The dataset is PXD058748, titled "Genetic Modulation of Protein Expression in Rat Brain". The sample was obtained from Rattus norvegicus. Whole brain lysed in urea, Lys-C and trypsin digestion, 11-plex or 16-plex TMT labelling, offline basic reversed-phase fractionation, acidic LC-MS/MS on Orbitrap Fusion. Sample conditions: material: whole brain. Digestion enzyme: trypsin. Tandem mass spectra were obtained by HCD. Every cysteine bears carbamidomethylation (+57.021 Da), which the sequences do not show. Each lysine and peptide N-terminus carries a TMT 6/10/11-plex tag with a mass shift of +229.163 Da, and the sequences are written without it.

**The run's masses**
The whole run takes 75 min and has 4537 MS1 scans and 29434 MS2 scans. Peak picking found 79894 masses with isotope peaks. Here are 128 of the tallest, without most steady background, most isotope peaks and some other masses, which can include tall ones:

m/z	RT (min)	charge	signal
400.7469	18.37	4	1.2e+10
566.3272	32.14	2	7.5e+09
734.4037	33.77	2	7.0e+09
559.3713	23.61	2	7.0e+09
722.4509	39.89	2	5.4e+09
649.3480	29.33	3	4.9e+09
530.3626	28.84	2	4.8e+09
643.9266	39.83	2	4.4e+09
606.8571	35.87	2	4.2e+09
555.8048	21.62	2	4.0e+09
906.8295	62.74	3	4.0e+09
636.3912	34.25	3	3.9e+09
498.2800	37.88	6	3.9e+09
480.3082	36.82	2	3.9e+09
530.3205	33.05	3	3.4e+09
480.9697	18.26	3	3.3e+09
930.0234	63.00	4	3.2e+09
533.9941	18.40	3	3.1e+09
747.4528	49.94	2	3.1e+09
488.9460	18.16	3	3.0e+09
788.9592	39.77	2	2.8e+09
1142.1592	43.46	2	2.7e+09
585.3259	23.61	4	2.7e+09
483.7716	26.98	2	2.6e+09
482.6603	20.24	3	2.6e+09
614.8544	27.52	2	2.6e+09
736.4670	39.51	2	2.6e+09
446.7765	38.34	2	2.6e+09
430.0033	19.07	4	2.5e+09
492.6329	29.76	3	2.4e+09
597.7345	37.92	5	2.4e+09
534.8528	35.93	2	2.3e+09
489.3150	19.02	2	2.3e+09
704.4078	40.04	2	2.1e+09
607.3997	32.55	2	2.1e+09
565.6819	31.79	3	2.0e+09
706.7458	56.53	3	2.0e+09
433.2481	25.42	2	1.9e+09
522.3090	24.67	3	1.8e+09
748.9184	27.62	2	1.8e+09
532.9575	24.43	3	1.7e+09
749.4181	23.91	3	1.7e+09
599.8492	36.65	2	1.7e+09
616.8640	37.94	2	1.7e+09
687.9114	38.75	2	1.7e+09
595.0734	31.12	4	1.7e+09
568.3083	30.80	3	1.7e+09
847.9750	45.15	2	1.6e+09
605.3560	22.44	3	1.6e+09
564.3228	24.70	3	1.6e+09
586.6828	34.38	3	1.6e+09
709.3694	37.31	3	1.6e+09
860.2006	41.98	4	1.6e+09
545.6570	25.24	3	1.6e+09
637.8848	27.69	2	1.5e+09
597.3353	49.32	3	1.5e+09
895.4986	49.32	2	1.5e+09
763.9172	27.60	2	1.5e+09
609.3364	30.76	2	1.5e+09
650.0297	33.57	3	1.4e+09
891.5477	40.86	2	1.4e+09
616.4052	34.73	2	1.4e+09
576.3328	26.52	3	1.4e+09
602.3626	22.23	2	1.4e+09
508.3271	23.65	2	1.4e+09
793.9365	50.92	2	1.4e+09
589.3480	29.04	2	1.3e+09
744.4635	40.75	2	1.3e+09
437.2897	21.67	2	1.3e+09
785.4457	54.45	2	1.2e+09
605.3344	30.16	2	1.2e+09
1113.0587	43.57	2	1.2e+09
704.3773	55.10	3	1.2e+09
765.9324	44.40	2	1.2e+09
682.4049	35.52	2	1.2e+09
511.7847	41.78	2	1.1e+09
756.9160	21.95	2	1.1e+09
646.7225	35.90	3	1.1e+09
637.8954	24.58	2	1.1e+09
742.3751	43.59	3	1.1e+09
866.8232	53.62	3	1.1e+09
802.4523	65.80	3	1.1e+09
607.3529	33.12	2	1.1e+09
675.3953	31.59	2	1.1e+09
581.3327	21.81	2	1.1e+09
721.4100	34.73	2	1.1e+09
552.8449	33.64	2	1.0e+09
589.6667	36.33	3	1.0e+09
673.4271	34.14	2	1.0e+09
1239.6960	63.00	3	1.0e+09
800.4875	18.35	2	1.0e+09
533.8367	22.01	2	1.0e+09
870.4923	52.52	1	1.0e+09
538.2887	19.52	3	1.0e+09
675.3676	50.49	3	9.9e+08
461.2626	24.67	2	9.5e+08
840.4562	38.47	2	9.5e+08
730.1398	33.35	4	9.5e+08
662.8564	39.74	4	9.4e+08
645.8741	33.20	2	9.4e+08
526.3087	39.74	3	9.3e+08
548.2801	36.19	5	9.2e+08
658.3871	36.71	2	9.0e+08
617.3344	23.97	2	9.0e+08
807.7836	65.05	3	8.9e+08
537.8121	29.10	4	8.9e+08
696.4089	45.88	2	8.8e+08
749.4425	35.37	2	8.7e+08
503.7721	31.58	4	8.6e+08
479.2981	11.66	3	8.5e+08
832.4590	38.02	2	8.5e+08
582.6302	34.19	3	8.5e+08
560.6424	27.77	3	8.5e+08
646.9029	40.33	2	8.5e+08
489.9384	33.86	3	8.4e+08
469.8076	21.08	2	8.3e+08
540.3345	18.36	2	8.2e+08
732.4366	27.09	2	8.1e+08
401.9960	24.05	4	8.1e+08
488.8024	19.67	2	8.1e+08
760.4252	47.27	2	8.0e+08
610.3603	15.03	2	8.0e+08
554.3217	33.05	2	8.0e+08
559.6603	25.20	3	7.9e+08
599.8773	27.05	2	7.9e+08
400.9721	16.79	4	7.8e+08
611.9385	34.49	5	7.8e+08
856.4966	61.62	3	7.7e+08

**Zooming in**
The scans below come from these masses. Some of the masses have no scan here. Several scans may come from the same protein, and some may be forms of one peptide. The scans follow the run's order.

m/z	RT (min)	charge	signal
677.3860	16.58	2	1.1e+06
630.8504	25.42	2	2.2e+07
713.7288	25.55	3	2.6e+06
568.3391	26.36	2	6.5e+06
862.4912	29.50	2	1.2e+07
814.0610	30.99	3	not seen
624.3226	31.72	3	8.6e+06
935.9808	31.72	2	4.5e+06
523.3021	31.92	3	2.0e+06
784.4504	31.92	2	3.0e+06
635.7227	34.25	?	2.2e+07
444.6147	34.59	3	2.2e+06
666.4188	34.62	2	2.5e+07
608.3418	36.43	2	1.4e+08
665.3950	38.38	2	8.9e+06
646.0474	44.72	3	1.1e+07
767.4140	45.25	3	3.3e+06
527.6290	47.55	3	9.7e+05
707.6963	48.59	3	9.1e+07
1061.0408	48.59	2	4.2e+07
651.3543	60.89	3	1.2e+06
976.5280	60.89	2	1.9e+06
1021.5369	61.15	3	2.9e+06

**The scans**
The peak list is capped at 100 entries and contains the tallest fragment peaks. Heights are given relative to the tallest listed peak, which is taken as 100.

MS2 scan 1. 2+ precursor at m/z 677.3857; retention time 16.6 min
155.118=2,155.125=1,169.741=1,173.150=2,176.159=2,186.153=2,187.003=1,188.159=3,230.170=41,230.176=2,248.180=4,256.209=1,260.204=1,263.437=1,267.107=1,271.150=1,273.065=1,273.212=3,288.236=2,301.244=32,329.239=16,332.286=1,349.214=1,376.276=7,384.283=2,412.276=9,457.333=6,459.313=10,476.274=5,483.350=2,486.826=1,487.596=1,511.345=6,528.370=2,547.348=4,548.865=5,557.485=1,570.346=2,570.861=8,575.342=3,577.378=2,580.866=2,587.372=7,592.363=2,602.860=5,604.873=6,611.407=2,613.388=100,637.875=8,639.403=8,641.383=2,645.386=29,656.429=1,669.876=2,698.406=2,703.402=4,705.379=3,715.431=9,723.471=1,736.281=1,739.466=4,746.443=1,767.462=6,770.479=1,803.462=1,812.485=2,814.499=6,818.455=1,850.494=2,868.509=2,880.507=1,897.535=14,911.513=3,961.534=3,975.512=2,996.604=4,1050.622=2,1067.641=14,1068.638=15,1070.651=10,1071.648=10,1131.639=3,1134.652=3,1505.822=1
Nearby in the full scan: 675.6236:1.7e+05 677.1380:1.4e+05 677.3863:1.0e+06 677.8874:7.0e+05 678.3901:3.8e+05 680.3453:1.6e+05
Annotated peaks: 230.17 tag ion, 301.24 a1, 645.39 precursor-CH4SO(2+), 329.24 b1, 459.31 y2-CH4SO, 412.28 b2-CH4SO, 715.43 y4-CH4SO, 639.40 b4-CH4SO, 376.28 y1, 587.37 y3-CH4SO, 767.46 b5-CH4SO, 511.35 b3-CH4SO, 814.50 y5-CH4SO, 476.27 b2, 703.40 b4, 547.35 a3, 575.34 b3, 961.53 y6-CH4SO
Assignment: VM(+15.99)VQQM(+15.99)K [90%]

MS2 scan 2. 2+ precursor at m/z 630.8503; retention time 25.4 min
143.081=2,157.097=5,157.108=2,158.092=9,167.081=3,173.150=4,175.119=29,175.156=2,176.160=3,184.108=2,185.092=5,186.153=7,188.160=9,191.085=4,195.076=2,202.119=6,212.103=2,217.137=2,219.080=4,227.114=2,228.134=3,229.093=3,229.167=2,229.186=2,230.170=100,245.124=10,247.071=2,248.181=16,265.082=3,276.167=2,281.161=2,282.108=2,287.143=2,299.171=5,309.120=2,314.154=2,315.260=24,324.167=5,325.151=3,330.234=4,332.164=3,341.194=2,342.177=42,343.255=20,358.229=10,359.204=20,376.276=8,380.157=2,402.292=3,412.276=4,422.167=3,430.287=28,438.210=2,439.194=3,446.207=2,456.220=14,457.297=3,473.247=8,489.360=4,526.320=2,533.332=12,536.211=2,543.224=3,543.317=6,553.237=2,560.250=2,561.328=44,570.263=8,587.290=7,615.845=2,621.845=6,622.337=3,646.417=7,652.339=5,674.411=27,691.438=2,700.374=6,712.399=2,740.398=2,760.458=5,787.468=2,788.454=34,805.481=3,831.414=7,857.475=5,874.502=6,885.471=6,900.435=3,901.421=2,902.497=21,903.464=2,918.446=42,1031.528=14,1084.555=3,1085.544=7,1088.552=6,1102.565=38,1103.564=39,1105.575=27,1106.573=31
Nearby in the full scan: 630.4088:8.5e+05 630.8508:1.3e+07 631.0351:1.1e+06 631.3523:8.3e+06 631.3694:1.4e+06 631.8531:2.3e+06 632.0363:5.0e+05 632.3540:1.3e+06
Annotated peaks: 230.17 tag ion, 561.33 b3, 342.18 y3-NH3, 918.45 y8, 788.45 b5, 175.12 y1, 430.29 b2, 674.41 b4, 315.26 a1, 902.50 b6, 343.26 b1, 359.20 y3, 456.22 y4-NH3, 533.33 a3, 245.12 y2-NH3, 158.09 y1-NH3, 473.25 y4, 570.26 y5-NH3, 831.41 y7, 646.42 a4, 587.29 y5, 874.50 a6, 621.85 precursor-H2O(2+), 885.47 b6-NH3, 700.37 y6, 543.32 b3-H2O, 185.09 int(PS), 760.46 a5, 157.10 int(PS-CO), 219.08 int(SM), 412.28 b2-H2O, 191.09 int(SM-CO), 402.29 a2, 229.09 int(NN), 900.44 y8-H2O, 332.16 int(SMI), 167.08 int(PS-H2O), 622.34 precursor-NH3(2+), 228.13 int(IN), 212.10 int(NP), 341.19 y3-H2O, 901.42 y8-NH3, 314.15 int(SMI-H2O), 184.11 int(NP-CO), 157.11 y1-H2O, 446.21 int(SMIN)
Assignment: ISMINNPSR [99%]

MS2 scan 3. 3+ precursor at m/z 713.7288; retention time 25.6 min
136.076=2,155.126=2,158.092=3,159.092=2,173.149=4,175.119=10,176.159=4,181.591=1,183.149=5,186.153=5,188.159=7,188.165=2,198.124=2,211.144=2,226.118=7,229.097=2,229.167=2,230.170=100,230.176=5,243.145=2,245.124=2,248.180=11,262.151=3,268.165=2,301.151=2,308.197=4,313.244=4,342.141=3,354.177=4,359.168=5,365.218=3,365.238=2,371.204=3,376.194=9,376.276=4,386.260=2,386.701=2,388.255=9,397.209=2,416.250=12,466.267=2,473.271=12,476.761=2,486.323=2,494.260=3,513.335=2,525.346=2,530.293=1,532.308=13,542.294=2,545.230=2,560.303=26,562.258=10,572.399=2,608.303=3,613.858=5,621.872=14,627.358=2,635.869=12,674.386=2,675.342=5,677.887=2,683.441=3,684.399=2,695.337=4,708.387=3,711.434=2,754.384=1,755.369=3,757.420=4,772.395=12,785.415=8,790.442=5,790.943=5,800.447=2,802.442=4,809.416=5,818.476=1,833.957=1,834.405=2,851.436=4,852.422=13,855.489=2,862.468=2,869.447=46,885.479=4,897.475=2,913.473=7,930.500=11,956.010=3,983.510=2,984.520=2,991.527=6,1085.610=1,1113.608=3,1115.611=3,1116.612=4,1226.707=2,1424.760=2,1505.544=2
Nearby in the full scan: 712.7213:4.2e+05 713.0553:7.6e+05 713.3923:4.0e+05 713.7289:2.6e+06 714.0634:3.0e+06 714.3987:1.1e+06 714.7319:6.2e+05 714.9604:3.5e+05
Annotated peaks: 230.17 tag ion, 869.45 y8, 560.30 b3, 852.42 y8-NH3, 532.31 a3, 635.87 b7(2+), 772.40 y7, 473.27 b2, 416.25 b1, 562.26 y5, 175.12 y1, 388.26 a1, 376.19 y3, 785.42 b5, 226.12 int(PQ), 913.47 b6, 359.17 y3-NH3, 790.94 y12(2+) iso1, 183.15 int(PI-CO), 675.34 y6, 613.86 y9(2+), 790.44 y12(2+), 354.18 int(PQQ), 757.42 a5, 851.44 y8-H2O, 885.48 a6, 308.20 int(PPI), 262.15 y2, 158.09 y1-NH3, 608.30 int(PPIGEN), 365.22 int(PPIG), 494.26 int(PPIGE), 755.37 y7-NH3, 486.32 int(QK), 245.12 y2-NH3, 268.17 int(PIG), 545.23 y5-NH3, 386.70 y7(2+), 1226.71 y9, 677.89 y10(2+), 542.29 b3-H2O, 159.09 Imm-W, 627.36 b7-NH3(2+), 211.14 int(PI), 862.47 y14(2+), 711.43 int(PQQK), 397.21 int(PIGE), 198.12 int(PQ-CO), 684.40 b8(2+), 754.38 y7-H2O, 833.96 y13(2+)
Assignment: WGSPQQKPPIGENSR [99%]

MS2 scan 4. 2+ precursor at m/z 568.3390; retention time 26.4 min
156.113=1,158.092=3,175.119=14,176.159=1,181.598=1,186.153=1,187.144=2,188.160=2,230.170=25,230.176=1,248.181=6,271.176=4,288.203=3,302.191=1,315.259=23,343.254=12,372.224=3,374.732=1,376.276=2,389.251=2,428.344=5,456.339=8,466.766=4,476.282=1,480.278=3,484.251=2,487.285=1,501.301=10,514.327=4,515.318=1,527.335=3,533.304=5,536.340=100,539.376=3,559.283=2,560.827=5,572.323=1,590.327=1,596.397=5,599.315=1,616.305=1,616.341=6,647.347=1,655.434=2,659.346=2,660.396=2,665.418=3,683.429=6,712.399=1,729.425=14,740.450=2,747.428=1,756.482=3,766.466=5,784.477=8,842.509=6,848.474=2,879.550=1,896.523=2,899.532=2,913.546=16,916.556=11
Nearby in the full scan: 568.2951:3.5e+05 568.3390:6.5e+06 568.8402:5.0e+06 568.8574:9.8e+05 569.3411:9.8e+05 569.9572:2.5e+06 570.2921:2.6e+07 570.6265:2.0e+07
Annotated peaks: 536.34 precursor-CH4SO(2+), 230.17 tag ion, 315.26 a1, 729.43 y7-CH4SO, 175.12 y1, 343.25 b1, 456.34 b2, 784.48 b6-CH4SO, 683.43 b5-CH4SO, 616.34 y6-CH4SO, 428.34 a2, 533.30 y5, 596.40 b4-CH4SO, 271.18 y2-NH3, 158.09 y1-NH3, 288.20 y2, 539.38 b3-CH4SO, 372.22 y3-NH3, 389.25 y3, 848.47 b6, 660.40 b4, 747.43 b5, 476.28 y4
Assignment: ILM(+15.99)GSTLR [99%]

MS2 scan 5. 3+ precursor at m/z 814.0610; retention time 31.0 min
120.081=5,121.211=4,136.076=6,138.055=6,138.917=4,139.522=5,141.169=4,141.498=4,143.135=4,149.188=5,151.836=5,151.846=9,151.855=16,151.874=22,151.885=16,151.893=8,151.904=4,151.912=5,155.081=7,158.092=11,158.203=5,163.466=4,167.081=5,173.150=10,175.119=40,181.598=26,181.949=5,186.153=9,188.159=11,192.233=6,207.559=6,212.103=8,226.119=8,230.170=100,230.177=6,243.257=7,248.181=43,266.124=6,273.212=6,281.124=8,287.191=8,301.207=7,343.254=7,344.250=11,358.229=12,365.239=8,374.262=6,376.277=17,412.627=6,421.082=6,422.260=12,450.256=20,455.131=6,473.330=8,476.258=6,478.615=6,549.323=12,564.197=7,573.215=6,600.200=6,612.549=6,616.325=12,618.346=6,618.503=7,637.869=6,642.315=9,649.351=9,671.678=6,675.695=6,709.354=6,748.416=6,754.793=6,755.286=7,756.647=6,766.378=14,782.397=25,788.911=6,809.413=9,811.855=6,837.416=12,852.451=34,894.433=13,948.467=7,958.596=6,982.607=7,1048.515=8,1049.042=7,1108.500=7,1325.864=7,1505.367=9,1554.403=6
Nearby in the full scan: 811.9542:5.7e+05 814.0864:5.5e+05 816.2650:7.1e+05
Annotated peaks: 230.17 tag ion, 175.12 y1, 852.45 y7, 450.26 b2, 766.38 b5, 894.43 b7, 422.26 a2, 549.32 b3, 837.42 b6, 158.09 y1-NH3, 642.32 y5, 809.41 a6, 226.12 int(AGP), 287.19 b1, 212.10 int(GPG), 1048.52 b9, 709.35 b4, 136.08 Imm-Y, 476.26 int(PLHQ)
Assignment: GYVCGAGPGEGPAADPLHQAMR [99%]

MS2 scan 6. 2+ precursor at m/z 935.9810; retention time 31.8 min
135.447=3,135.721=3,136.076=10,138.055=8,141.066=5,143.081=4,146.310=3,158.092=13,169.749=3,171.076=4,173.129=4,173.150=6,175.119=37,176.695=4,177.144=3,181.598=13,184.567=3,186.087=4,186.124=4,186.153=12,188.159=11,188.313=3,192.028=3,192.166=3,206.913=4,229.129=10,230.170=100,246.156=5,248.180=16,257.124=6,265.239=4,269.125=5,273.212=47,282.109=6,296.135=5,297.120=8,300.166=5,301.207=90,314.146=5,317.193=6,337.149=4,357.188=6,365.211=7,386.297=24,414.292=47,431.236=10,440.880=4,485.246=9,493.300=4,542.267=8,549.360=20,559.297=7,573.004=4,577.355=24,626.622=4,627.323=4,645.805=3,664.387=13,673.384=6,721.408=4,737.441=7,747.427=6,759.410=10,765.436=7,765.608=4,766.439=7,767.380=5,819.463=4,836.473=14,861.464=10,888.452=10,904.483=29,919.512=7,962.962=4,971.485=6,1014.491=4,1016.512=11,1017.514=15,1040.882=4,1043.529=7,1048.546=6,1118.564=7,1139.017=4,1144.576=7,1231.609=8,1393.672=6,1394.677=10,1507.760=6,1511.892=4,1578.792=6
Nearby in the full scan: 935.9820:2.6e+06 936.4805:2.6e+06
Annotated peaks: 230.17 tag ion, 301.21 b1, 414.29 b2, 273.21 a1, 175.12 y1, 577.36 b3, 386.30 a2, 549.36 a3, 836.47 b6, 664.39 b4, 158.09 y1-NH3, 229.13 y2-NH3, 431.24 y5, 759.41 y8, 888.45 y9, 136.08 Imm-Y, 542.27 y6-NH3, 737.44 a5, 919.51 b7-CH4SO, 559.30 y6, 765.44 b5, 1048.55 b8-CH4SO, 747.43 b5-H2O, 1393.67 y14-CH4SO, 317.19 y3, 257.12 int(GGAA), 357.19 y4-NH3, 971.49 y10-CH4SO, 314.15 int(QGGA), 300.17 y3-NH3, 246.16 y2, 143.08 int(AA), 186.09 int(QG)
Assignment: ALYSTAM(+15.99)ESIQGGAAR [99%]

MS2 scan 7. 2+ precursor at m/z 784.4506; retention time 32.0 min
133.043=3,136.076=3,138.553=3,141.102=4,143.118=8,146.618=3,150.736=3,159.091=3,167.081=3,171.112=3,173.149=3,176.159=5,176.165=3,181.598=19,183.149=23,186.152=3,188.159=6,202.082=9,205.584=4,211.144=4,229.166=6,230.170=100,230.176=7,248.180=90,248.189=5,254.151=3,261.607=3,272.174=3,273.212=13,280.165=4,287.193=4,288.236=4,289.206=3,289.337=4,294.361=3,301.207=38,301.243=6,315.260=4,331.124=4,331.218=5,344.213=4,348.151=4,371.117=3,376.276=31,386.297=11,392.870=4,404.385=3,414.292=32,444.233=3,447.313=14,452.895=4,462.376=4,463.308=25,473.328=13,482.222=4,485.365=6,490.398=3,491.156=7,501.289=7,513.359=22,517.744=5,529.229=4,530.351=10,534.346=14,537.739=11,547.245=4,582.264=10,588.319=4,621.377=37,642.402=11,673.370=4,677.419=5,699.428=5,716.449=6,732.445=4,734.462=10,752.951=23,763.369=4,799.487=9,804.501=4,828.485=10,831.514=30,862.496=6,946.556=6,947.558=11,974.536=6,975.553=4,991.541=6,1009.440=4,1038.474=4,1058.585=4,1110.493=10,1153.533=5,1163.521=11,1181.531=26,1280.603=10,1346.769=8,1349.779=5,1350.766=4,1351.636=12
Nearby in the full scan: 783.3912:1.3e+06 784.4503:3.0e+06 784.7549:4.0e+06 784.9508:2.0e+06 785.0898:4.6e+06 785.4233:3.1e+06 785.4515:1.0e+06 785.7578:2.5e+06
Annotated peaks: 230.17 tag ion, 301.21 b1, 414.29 b2, 376.28 y1, 513.36 b3, 447.31 y2, 273.21 a1, 386.30 a2, 642.40 b4, 530.35 y3-CH4SO, 485.37 a3, 991.54 y7-CH4SO, 862.50 y6-CH4SO, 677.42 y4-CH4SO, 699.43 b5
Assignment: ALVEGQFM(+15.99)AK [99%]

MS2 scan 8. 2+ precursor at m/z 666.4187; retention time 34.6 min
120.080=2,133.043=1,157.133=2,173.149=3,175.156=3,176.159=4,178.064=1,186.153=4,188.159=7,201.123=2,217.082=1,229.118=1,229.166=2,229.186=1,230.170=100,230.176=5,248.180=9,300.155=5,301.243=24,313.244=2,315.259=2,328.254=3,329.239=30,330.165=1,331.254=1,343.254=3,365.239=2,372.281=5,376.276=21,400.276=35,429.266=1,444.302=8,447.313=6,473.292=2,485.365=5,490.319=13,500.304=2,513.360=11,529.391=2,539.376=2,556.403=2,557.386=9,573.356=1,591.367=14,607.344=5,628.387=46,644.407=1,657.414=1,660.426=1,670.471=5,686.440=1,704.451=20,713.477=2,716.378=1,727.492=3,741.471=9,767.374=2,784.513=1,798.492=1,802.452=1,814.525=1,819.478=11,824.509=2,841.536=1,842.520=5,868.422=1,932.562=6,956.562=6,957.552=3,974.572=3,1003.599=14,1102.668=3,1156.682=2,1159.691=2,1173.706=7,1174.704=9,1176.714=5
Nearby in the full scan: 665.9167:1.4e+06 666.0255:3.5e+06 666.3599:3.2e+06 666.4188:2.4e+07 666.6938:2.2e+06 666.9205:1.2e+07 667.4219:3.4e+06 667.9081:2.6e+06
Annotated peaks: 230.17 tag ion, 628.39 b4, 400.28 b2, 329.24 b1, 301.24 a1, 376.28 y1, 704.45 y4, 1003.60 y7, 591.37 y3, 490.32 y2, 513.36 b3, 819.48 y5, 741.47 b5, 932.56 y6, 956.56 b7, 372.28 a2, 300.16 int(AID), 842.52 b6, 485.37 a3, 473.29 y2-NH3, 713.48 a5, 824.51 b6-H2O, 201.12 int(ID-CO), 814.53 a6, 802.45 y5-NH3, 229.12 int(ID), 657.41 precursor-H2O(2+), 330.17 int(DLT), 573.36 y3-H2O, 686.44 y4-H2O
Assignment: VAIDLTNK [99%]

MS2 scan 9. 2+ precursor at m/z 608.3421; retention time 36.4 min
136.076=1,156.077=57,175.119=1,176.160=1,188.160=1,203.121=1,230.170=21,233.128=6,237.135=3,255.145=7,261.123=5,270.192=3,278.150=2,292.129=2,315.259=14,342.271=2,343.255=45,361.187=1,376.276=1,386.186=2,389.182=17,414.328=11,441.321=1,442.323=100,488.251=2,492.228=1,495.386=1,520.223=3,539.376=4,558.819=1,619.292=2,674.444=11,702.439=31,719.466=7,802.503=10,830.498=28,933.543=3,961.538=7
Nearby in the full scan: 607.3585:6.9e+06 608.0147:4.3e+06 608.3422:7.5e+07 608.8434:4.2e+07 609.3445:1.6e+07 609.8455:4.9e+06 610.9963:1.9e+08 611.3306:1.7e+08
Annotated peaks: 442.32 b2, 156.08 y1, 343.26 b1, 702.44 b4, 830.50 b5, 230.17 tag ion, 389.18 int(PYQ), 315.26 a1, 674.44 a4, 414.33 a2, 802.50 a5, 255.15 y2, 961.54 b6, 233.13 int(PY-CO), 261.12 int(PY), 539.38 b3, 237.14 y2-H2O, 520.22 int(PYQM), 933.54 a6, 488.25 int(VPYQ), 619.29 int(PYQMV), 386.19 y3, 292.13 int(YQ), 136.08 Imm-Y
Assignment: LVPYQMVH [99%]

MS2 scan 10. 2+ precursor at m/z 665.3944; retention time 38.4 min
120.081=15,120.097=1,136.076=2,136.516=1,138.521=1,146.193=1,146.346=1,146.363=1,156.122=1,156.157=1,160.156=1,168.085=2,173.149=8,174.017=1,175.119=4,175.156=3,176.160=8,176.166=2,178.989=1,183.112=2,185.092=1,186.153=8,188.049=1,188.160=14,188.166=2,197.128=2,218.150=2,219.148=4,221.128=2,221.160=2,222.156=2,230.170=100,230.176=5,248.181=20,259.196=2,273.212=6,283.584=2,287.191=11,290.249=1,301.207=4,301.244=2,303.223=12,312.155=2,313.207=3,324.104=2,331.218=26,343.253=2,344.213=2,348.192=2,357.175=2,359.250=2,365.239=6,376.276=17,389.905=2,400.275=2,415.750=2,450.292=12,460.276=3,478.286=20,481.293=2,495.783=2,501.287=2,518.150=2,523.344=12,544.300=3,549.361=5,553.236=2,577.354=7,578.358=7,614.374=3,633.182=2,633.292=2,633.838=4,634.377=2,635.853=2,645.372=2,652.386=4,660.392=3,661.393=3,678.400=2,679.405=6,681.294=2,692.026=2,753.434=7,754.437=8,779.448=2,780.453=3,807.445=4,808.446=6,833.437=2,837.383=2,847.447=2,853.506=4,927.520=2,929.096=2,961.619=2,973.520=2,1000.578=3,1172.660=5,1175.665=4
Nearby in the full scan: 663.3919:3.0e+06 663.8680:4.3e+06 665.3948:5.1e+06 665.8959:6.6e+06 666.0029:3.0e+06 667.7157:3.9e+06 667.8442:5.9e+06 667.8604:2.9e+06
Annotated peaks: 230.17 tag ion, 331.22 b1, 478.29 b2, 376.28 y1, 120.08 Imm-F, 303.22 a1, 523.34 y2, 450.29 a2, 753.43 y4, 577.35 b3, 549.36 a3, 807.45 b5, 652.39 y3, 460.28 b2-H2O, 660.39 b4-H2O, 779.45 a5, 348.19 int(FVT), 634.38 y3-H2O, 359.25 y1-NH3, 678.40 b4
Assignment: TFVTEFK [99%]

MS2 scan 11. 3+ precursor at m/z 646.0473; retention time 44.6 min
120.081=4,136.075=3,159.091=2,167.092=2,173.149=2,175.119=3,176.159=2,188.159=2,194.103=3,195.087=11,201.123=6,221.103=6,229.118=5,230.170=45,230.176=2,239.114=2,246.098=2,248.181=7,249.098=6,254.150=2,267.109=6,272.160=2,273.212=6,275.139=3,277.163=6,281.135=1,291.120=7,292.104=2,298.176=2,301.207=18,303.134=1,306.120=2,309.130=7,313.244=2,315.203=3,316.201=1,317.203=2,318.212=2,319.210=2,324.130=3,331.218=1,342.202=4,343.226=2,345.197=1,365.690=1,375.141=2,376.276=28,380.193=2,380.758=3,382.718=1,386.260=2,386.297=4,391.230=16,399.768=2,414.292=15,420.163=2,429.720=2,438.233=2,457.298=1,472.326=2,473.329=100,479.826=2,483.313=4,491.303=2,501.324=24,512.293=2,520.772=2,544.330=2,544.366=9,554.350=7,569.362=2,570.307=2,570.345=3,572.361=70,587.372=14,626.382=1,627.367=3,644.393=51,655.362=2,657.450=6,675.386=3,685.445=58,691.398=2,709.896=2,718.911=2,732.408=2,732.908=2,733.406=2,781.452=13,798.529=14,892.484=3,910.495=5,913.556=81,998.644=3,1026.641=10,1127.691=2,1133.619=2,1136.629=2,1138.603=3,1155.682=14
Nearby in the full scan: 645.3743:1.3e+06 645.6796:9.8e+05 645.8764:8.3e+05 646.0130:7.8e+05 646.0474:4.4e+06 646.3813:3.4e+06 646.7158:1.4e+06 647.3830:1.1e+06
Annotated peaks: 473.33 y2, 913.56 b7, 572.36 b4, 685.45 b5, 644.39 y4, 230.17 tag ion, 376.28 y1, 501.32 b3, 301.21 b1, 391.23 y5(2+), 414.29 b2, 1155.68 b9, 798.53 b6, 587.37 y3, 781.45 y5, 195.09 int(HG), 1026.64 b8, 544.37 a4, 554.35 b4-H2O, 309.13 int(HGN), 201.12 int(LS), 657.45 a5, 273.21 a1, 249.10 int(EH-H2O), 267.11 int(EH), 910.50 y6, 229.12 int(LD), 483.31 b3-H2O, 342.20 int(ILD), 386.30 a2, 627.37 y4-NH3, 324.13 int(EHG), 570.35 y3-NH3, 675.39 b11(2+), 998.64 a8, 1138.60 y8, 892.48 y6-H2O, 254.15 int(LSA-H2O), 167.09 int(HG-CO), 569.36 y3-H2O, 239.11 int(EH-CO), 733.41 b12(2+) iso2, 272.16 int(LSA), 732.91 b12(2+) iso1, 732.41 b12(2+), 1127.69 a9, 380.19 int(IEH), 709.90 y11-NH3(2+), 512.29 y7(2+), 306.12 int(EHG-H2O), 382.72 y5-NH3(2+), 626.38 y4-H2O
Assignment: ALSAILDIEHGNPK [99%]

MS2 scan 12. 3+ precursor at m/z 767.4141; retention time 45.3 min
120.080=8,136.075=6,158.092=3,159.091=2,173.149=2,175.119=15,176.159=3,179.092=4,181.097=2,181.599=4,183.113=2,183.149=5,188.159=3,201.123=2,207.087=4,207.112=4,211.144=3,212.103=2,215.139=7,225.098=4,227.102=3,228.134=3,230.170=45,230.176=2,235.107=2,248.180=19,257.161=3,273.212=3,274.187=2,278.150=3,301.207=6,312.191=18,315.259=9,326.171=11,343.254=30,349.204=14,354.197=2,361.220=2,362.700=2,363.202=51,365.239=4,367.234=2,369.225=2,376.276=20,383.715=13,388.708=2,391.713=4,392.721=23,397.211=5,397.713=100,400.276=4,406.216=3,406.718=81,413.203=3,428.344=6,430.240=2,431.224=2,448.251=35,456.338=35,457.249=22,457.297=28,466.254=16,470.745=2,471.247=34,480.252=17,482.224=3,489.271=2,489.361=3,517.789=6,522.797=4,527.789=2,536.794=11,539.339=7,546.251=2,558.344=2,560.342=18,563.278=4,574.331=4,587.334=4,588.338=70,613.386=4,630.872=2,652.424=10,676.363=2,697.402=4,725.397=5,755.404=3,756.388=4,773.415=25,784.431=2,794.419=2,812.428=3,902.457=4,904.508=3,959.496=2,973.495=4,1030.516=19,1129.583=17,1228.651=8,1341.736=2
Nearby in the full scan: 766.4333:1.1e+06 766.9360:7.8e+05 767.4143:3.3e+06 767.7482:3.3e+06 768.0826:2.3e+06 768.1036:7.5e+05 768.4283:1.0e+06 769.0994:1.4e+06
Annotated peaks: 397.71 b6-H2O(2+), 406.72 b6(2+), 588.34 b4, 363.20 b5(2+), 230.17 tag ion, 448.25 y4, 471.25 b7-H2O(2+), 457.30 b3, 773.42 y7, 1030.52 y10, 560.34 a4, 480.25 b7(2+), 1129.58 y11, 175.12 y1, 536.79 b8(2+), 326.17 int(PLD), 120.08 Imm-F, 1228.65 y12, 301.21 b1, 183.15 int(PL-CO), 725.40 b5, 756.39 y7-NH3, 563.28 y5, 973.50 y9, 225.10 int(HS), 697.40 a5, 207.11 int(SF-CO), 400.28 b2, 902.46 y8, 207.09 int(HS-H2O), 158.09 y1-NH3, 257.16 y2-NH3, 211.14 int(PL), 812.43 b6, 413.20 int(PLDS), 273.21 a1, 755.40 y7-H2O, 227.10 int(EP), 228.13 int(VGA), 274.19 y2, 430.24 y4-H2O, 1341.74 y13, 431.22 y4-NH3, 794.42 b6-H2O, 527.79 b8-H2O(2+), 676.36 y6, 361.22 y3, 354.20 b5-H2O(2+), 959.50 b7, 235.11 int(SF), 546.25 y5-NH3, 784.43 a6
Assignment: AVGMHSFLVVGAEPLDSSVR [99%]

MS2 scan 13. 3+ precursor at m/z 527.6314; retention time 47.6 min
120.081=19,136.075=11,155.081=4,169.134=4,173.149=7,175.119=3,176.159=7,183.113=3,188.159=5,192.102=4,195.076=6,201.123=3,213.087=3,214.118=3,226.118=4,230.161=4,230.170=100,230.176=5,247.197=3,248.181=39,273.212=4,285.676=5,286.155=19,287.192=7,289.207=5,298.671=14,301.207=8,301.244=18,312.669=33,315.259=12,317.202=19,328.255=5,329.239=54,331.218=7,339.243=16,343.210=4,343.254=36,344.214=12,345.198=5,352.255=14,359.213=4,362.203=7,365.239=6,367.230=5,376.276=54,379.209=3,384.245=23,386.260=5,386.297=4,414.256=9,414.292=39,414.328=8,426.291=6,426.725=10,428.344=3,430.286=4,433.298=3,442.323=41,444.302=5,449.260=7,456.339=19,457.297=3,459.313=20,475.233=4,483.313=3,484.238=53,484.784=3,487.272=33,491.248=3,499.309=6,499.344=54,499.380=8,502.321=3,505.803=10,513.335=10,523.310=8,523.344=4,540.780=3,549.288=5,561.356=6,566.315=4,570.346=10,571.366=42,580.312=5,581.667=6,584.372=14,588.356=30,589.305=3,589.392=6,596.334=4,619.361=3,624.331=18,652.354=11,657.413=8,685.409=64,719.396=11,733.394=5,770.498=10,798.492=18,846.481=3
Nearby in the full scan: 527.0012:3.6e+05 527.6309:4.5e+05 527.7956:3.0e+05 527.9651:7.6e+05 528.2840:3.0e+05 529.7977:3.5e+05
Annotated peaks: 230.17 tag ion, 685.41 b4, 376.28 y1, 571.37 b3, 343.25 b1, 588.36 y3-CH4SO, 459.31 y2-CH4SO, 456.34 b2, 798.49 b5, 315.26 a1, 719.40 y4-CH4SO, 652.35 y3, 770.50 a5, 523.31 y2, 657.41 a4, 428.34 a2
Assignment: ILDNLMEM(+15.99)K [99%]

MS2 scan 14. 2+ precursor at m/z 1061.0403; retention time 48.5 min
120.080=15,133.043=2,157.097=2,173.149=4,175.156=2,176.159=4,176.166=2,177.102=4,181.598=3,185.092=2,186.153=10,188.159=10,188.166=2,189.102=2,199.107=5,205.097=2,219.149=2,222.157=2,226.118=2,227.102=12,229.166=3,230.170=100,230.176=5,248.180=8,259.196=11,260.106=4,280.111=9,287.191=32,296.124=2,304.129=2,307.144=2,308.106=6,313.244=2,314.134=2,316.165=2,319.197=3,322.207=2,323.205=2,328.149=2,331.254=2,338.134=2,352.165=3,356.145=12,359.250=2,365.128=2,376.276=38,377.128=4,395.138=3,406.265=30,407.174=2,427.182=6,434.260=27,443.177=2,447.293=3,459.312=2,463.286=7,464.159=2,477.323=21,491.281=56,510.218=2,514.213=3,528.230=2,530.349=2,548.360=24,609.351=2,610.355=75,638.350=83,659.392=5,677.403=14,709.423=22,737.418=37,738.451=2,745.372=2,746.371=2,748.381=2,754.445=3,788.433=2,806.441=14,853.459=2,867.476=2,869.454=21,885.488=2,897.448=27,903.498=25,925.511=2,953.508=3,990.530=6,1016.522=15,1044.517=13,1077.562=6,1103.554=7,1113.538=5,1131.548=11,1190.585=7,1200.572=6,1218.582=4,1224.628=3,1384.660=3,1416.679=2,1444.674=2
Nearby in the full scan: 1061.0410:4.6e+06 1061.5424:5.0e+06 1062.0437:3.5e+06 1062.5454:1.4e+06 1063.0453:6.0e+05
Annotated peaks: 230.17 tag ion, 638.35 b4, 610.36 a4, 491.28 b3, 376.28 y1, 737.42 b5, 287.19 b1, 406.27 a2, 897.45 b6, 434.26 b2, 903.50 y6, 548.36 y3, 709.42 a5, 477.32 y2, 869.45 a6, 1016.52 a7, 120.08 Imm-F, 806.44 y5, 677.40 y4, 1044.52 b7, 227.10 int(PE), 356.15 int(PEE), 1131.55 b8, 259.20 a1, 280.11 int(CF-CO), 1103.55 a8, 463.29 a3, 1190.59 a9, 1200.57 b9-H2O, 427.18 int(PEEA), 1077.56 y8, 990.53 y7, 308.11 int(CF), 659.39 y4-H2O, 199.11 int(PE-CO), 1113.54 b8-H2O, 1218.58 b9, 377.13 int(CFS-H2O), 260.11 int(VC), 177.10 int(FG-CO), 352.17 int(FGF), 1224.63 y9, 1384.66 y10, 395.14 int(CFS), 133.04 Imm-C(cam), 885.49 y6-H2O, 314.13 int(SPE), 443.18 int(SPEE), 1444.67 b11, 157.10 int(SP-CO), 359.25 y1-NH3, 530.35 y3-H2O, 296.12 int(SPE-H2O), 788.43 y5-H2O, 407.17 int(FVC), 205.10 int(FG), 528.23 int(PEEAT), 459.31 y2-H2O, 185.09 int(SP), 1416.68 a11, 338.13 int(PEE-H2O)
Assignment: GFGFVCFSSPEEATK [99%]

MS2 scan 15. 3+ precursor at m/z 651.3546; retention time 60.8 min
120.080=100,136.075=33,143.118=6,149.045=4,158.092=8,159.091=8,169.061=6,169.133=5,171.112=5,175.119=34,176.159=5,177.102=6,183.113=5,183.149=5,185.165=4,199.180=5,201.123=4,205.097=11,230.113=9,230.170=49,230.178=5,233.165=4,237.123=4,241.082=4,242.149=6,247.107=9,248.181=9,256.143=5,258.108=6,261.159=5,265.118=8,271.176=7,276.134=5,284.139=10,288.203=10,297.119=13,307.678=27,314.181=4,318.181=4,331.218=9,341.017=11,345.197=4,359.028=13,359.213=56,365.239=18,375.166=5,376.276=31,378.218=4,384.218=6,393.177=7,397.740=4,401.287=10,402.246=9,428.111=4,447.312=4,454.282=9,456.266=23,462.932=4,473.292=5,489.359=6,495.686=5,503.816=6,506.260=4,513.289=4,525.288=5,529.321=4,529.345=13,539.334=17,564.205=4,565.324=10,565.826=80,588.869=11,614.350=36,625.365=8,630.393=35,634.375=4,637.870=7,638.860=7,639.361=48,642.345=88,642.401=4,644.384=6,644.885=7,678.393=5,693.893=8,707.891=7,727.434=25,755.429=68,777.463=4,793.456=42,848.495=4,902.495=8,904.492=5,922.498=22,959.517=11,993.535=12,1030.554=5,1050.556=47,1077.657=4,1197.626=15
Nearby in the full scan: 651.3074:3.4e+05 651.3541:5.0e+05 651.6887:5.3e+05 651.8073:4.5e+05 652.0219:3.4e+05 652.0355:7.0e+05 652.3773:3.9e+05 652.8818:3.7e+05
Annotated peaks: 120.08 Imm-F, 642.35 b3, 755.43 b4, 359.21 b1, 230.17 tag ion, 1050.56 y9, 793.46 y6, 614.35 a3, 630.39 y5, 175.12 y1, 136.08 Imm-Y, 727.43 a4, 456.27 b2, 922.50 y7, 1197.63 y10, 529.35 y4, 993.54 y8, 205.10 int(FG), 959.52 b6, 401.29 y3, 288.20 y2, 284.14 int(PW), 230.11 int(TQ), 247.11 int(YT-H2O), 331.22 a1, 159.09 Imm-W, 158.09 y1-NH3, 265.12 int(YT), 902.50 b5, 271.18 y2-NH3, 393.18 int(YTQ), 258.11 int(GAE), 177.10 int(FG-CO), 242.15 int(QL), 256.14 int(PW-CO), 276.13 int(FGA), 375.17 int(YTQ-H2O), 904.49 y7-H2O, 1030.55 b7, 261.16 int(LF), 233.17 int(LF-CO), 506.26 int(YTQL), 318.18 int(LFG), 237.12 int(YT-CO)
Assignment: EPWLFGAEYTQLIR [99%]

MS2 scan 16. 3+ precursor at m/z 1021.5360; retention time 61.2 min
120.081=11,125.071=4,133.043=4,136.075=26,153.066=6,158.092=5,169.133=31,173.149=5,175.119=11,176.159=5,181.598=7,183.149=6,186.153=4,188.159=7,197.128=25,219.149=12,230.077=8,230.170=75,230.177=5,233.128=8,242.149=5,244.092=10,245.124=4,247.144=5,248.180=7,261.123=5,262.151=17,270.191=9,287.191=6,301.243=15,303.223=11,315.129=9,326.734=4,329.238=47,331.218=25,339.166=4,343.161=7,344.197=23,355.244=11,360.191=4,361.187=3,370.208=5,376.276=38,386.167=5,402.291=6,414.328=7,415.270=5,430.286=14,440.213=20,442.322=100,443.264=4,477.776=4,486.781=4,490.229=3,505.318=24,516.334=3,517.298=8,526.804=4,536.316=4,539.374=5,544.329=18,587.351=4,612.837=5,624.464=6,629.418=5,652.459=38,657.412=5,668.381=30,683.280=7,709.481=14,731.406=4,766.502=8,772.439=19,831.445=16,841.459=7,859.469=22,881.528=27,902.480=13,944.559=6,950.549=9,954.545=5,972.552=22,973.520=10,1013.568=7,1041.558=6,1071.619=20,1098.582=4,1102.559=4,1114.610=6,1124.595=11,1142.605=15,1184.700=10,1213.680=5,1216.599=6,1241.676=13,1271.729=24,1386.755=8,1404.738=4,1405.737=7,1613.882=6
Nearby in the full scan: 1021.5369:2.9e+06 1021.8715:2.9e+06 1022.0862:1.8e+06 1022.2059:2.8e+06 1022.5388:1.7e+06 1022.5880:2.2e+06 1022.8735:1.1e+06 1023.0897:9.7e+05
Annotated peaks: 442.32 b2, 230.17 tag ion, 329.24 b1, 652.46 b4, 376.28 y1, 169.13 int(PV-CO), 668.38 y3, 881.53 b7, 136.08 Imm-Y, 197.13 int(PV), 505.32 y2, 344.20 int(PVF), 440.21 int(PLGGD), 831.45 y4, 301.24 a1, 1142.61 b9, 709.48 b5, 902.48 y5, 1241.68 b10, 219.15 int(VF-CO), 120.08 Imm-F, 1124.60 b9-H2O, 244.09 int(NE), 973.52 y6, 315.13 int(NEA), 230.08 int(GGD), 766.50 b6, 233.13 int(YP-CO), 414.33 a2, 343.16 int(VNE), 1405.74 b11 iso1, 1013.57 a8, 1114.61 a9, 1041.56 b8, 624.46 a4, 1216.60 y8, 261.12 int(YP), 539.37 b3, 386.17 int(NEAA), 1213.68 a10, 247.14 int(VF), 1404.74 b11, 443.26 int(PVFV), 360.19 int(VYP), 133.04 Imm-C(cam), 1102.56 y7, 361.19 int(FVN), 490.23 int(FVNE)
Assignment: VIPLGGDCTVYPVFVNEAAYYEK [99%]

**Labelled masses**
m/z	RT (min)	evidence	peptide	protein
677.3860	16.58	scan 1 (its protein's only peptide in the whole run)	VM(+15.99)VQQM(+15.99)K	Plcl1 (rests on one peptide)
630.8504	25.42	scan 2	ISMINNPSR	Uggt1
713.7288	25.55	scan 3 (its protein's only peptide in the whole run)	WGSPQQKPPIGENSR	Gab2 (rests on one peptide)
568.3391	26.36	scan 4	ILM(+15.99)GSTLR	Prkar1a (or a close relative)
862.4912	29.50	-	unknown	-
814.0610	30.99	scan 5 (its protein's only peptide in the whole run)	GYVCGAGPGEGPAADPLHQAMR	Bcl2l2 (rests on one peptide)
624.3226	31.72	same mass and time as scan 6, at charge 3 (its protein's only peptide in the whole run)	ALYSTAM(+15.99)ESIQGGAAR	Pip5k1c (rests on one peptide)
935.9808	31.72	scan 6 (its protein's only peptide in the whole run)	ALYSTAM(+15.99)ESIQGGAAR	Pip5k1c (rests on one peptide)
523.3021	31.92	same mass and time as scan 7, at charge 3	ALVEGQFM(+15.99)AK	Xylb
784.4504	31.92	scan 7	ALVEGQFM(+15.99)AK	Xylb
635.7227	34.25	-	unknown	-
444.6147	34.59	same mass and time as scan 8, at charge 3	VAIDLTNK	Pla2g7
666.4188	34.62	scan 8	VAIDLTNK	Pla2g7
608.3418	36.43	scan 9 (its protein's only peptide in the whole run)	LVPYQMVH	Cox5b (rests on one peptide)
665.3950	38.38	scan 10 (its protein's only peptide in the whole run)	TFVTEFK	Heg1 (rests on one peptide)
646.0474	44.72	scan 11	ALSAILDIEHGNPK	Pla2g7
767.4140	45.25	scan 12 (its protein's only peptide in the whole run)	AVGMHSFLVVGAEPLDSSVR	Hdhd3 (rests on one peptide)
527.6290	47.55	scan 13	ILDNLMEM(+15.99)K	Scfd1
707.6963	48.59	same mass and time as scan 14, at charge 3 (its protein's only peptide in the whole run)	GFGFVCFSSPEEATK	Pabpc1 (rests on one peptide)
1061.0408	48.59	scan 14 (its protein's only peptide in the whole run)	GFGFVCFSSPEEATK	Pabpc1 (rests on one peptide)
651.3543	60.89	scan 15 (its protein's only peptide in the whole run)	EPWLFGAEYTQLIR	Ganc (rests on one peptide)
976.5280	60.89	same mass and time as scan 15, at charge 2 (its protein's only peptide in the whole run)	EPWLFGAEYTQLIR	Ganc (rests on one peptide)
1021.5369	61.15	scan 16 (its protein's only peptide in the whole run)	VIPLGGDCTVYPVFVNEAAYYEK	Aspa (rests on one peptide)

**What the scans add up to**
- Scans 8 and 11: 2 peptides of Platelet-activating factor acetylhydrolase (Pla2g7, A0A8I6GE94). These scans cover residues 248-261 and 395-402 of its 457 residues.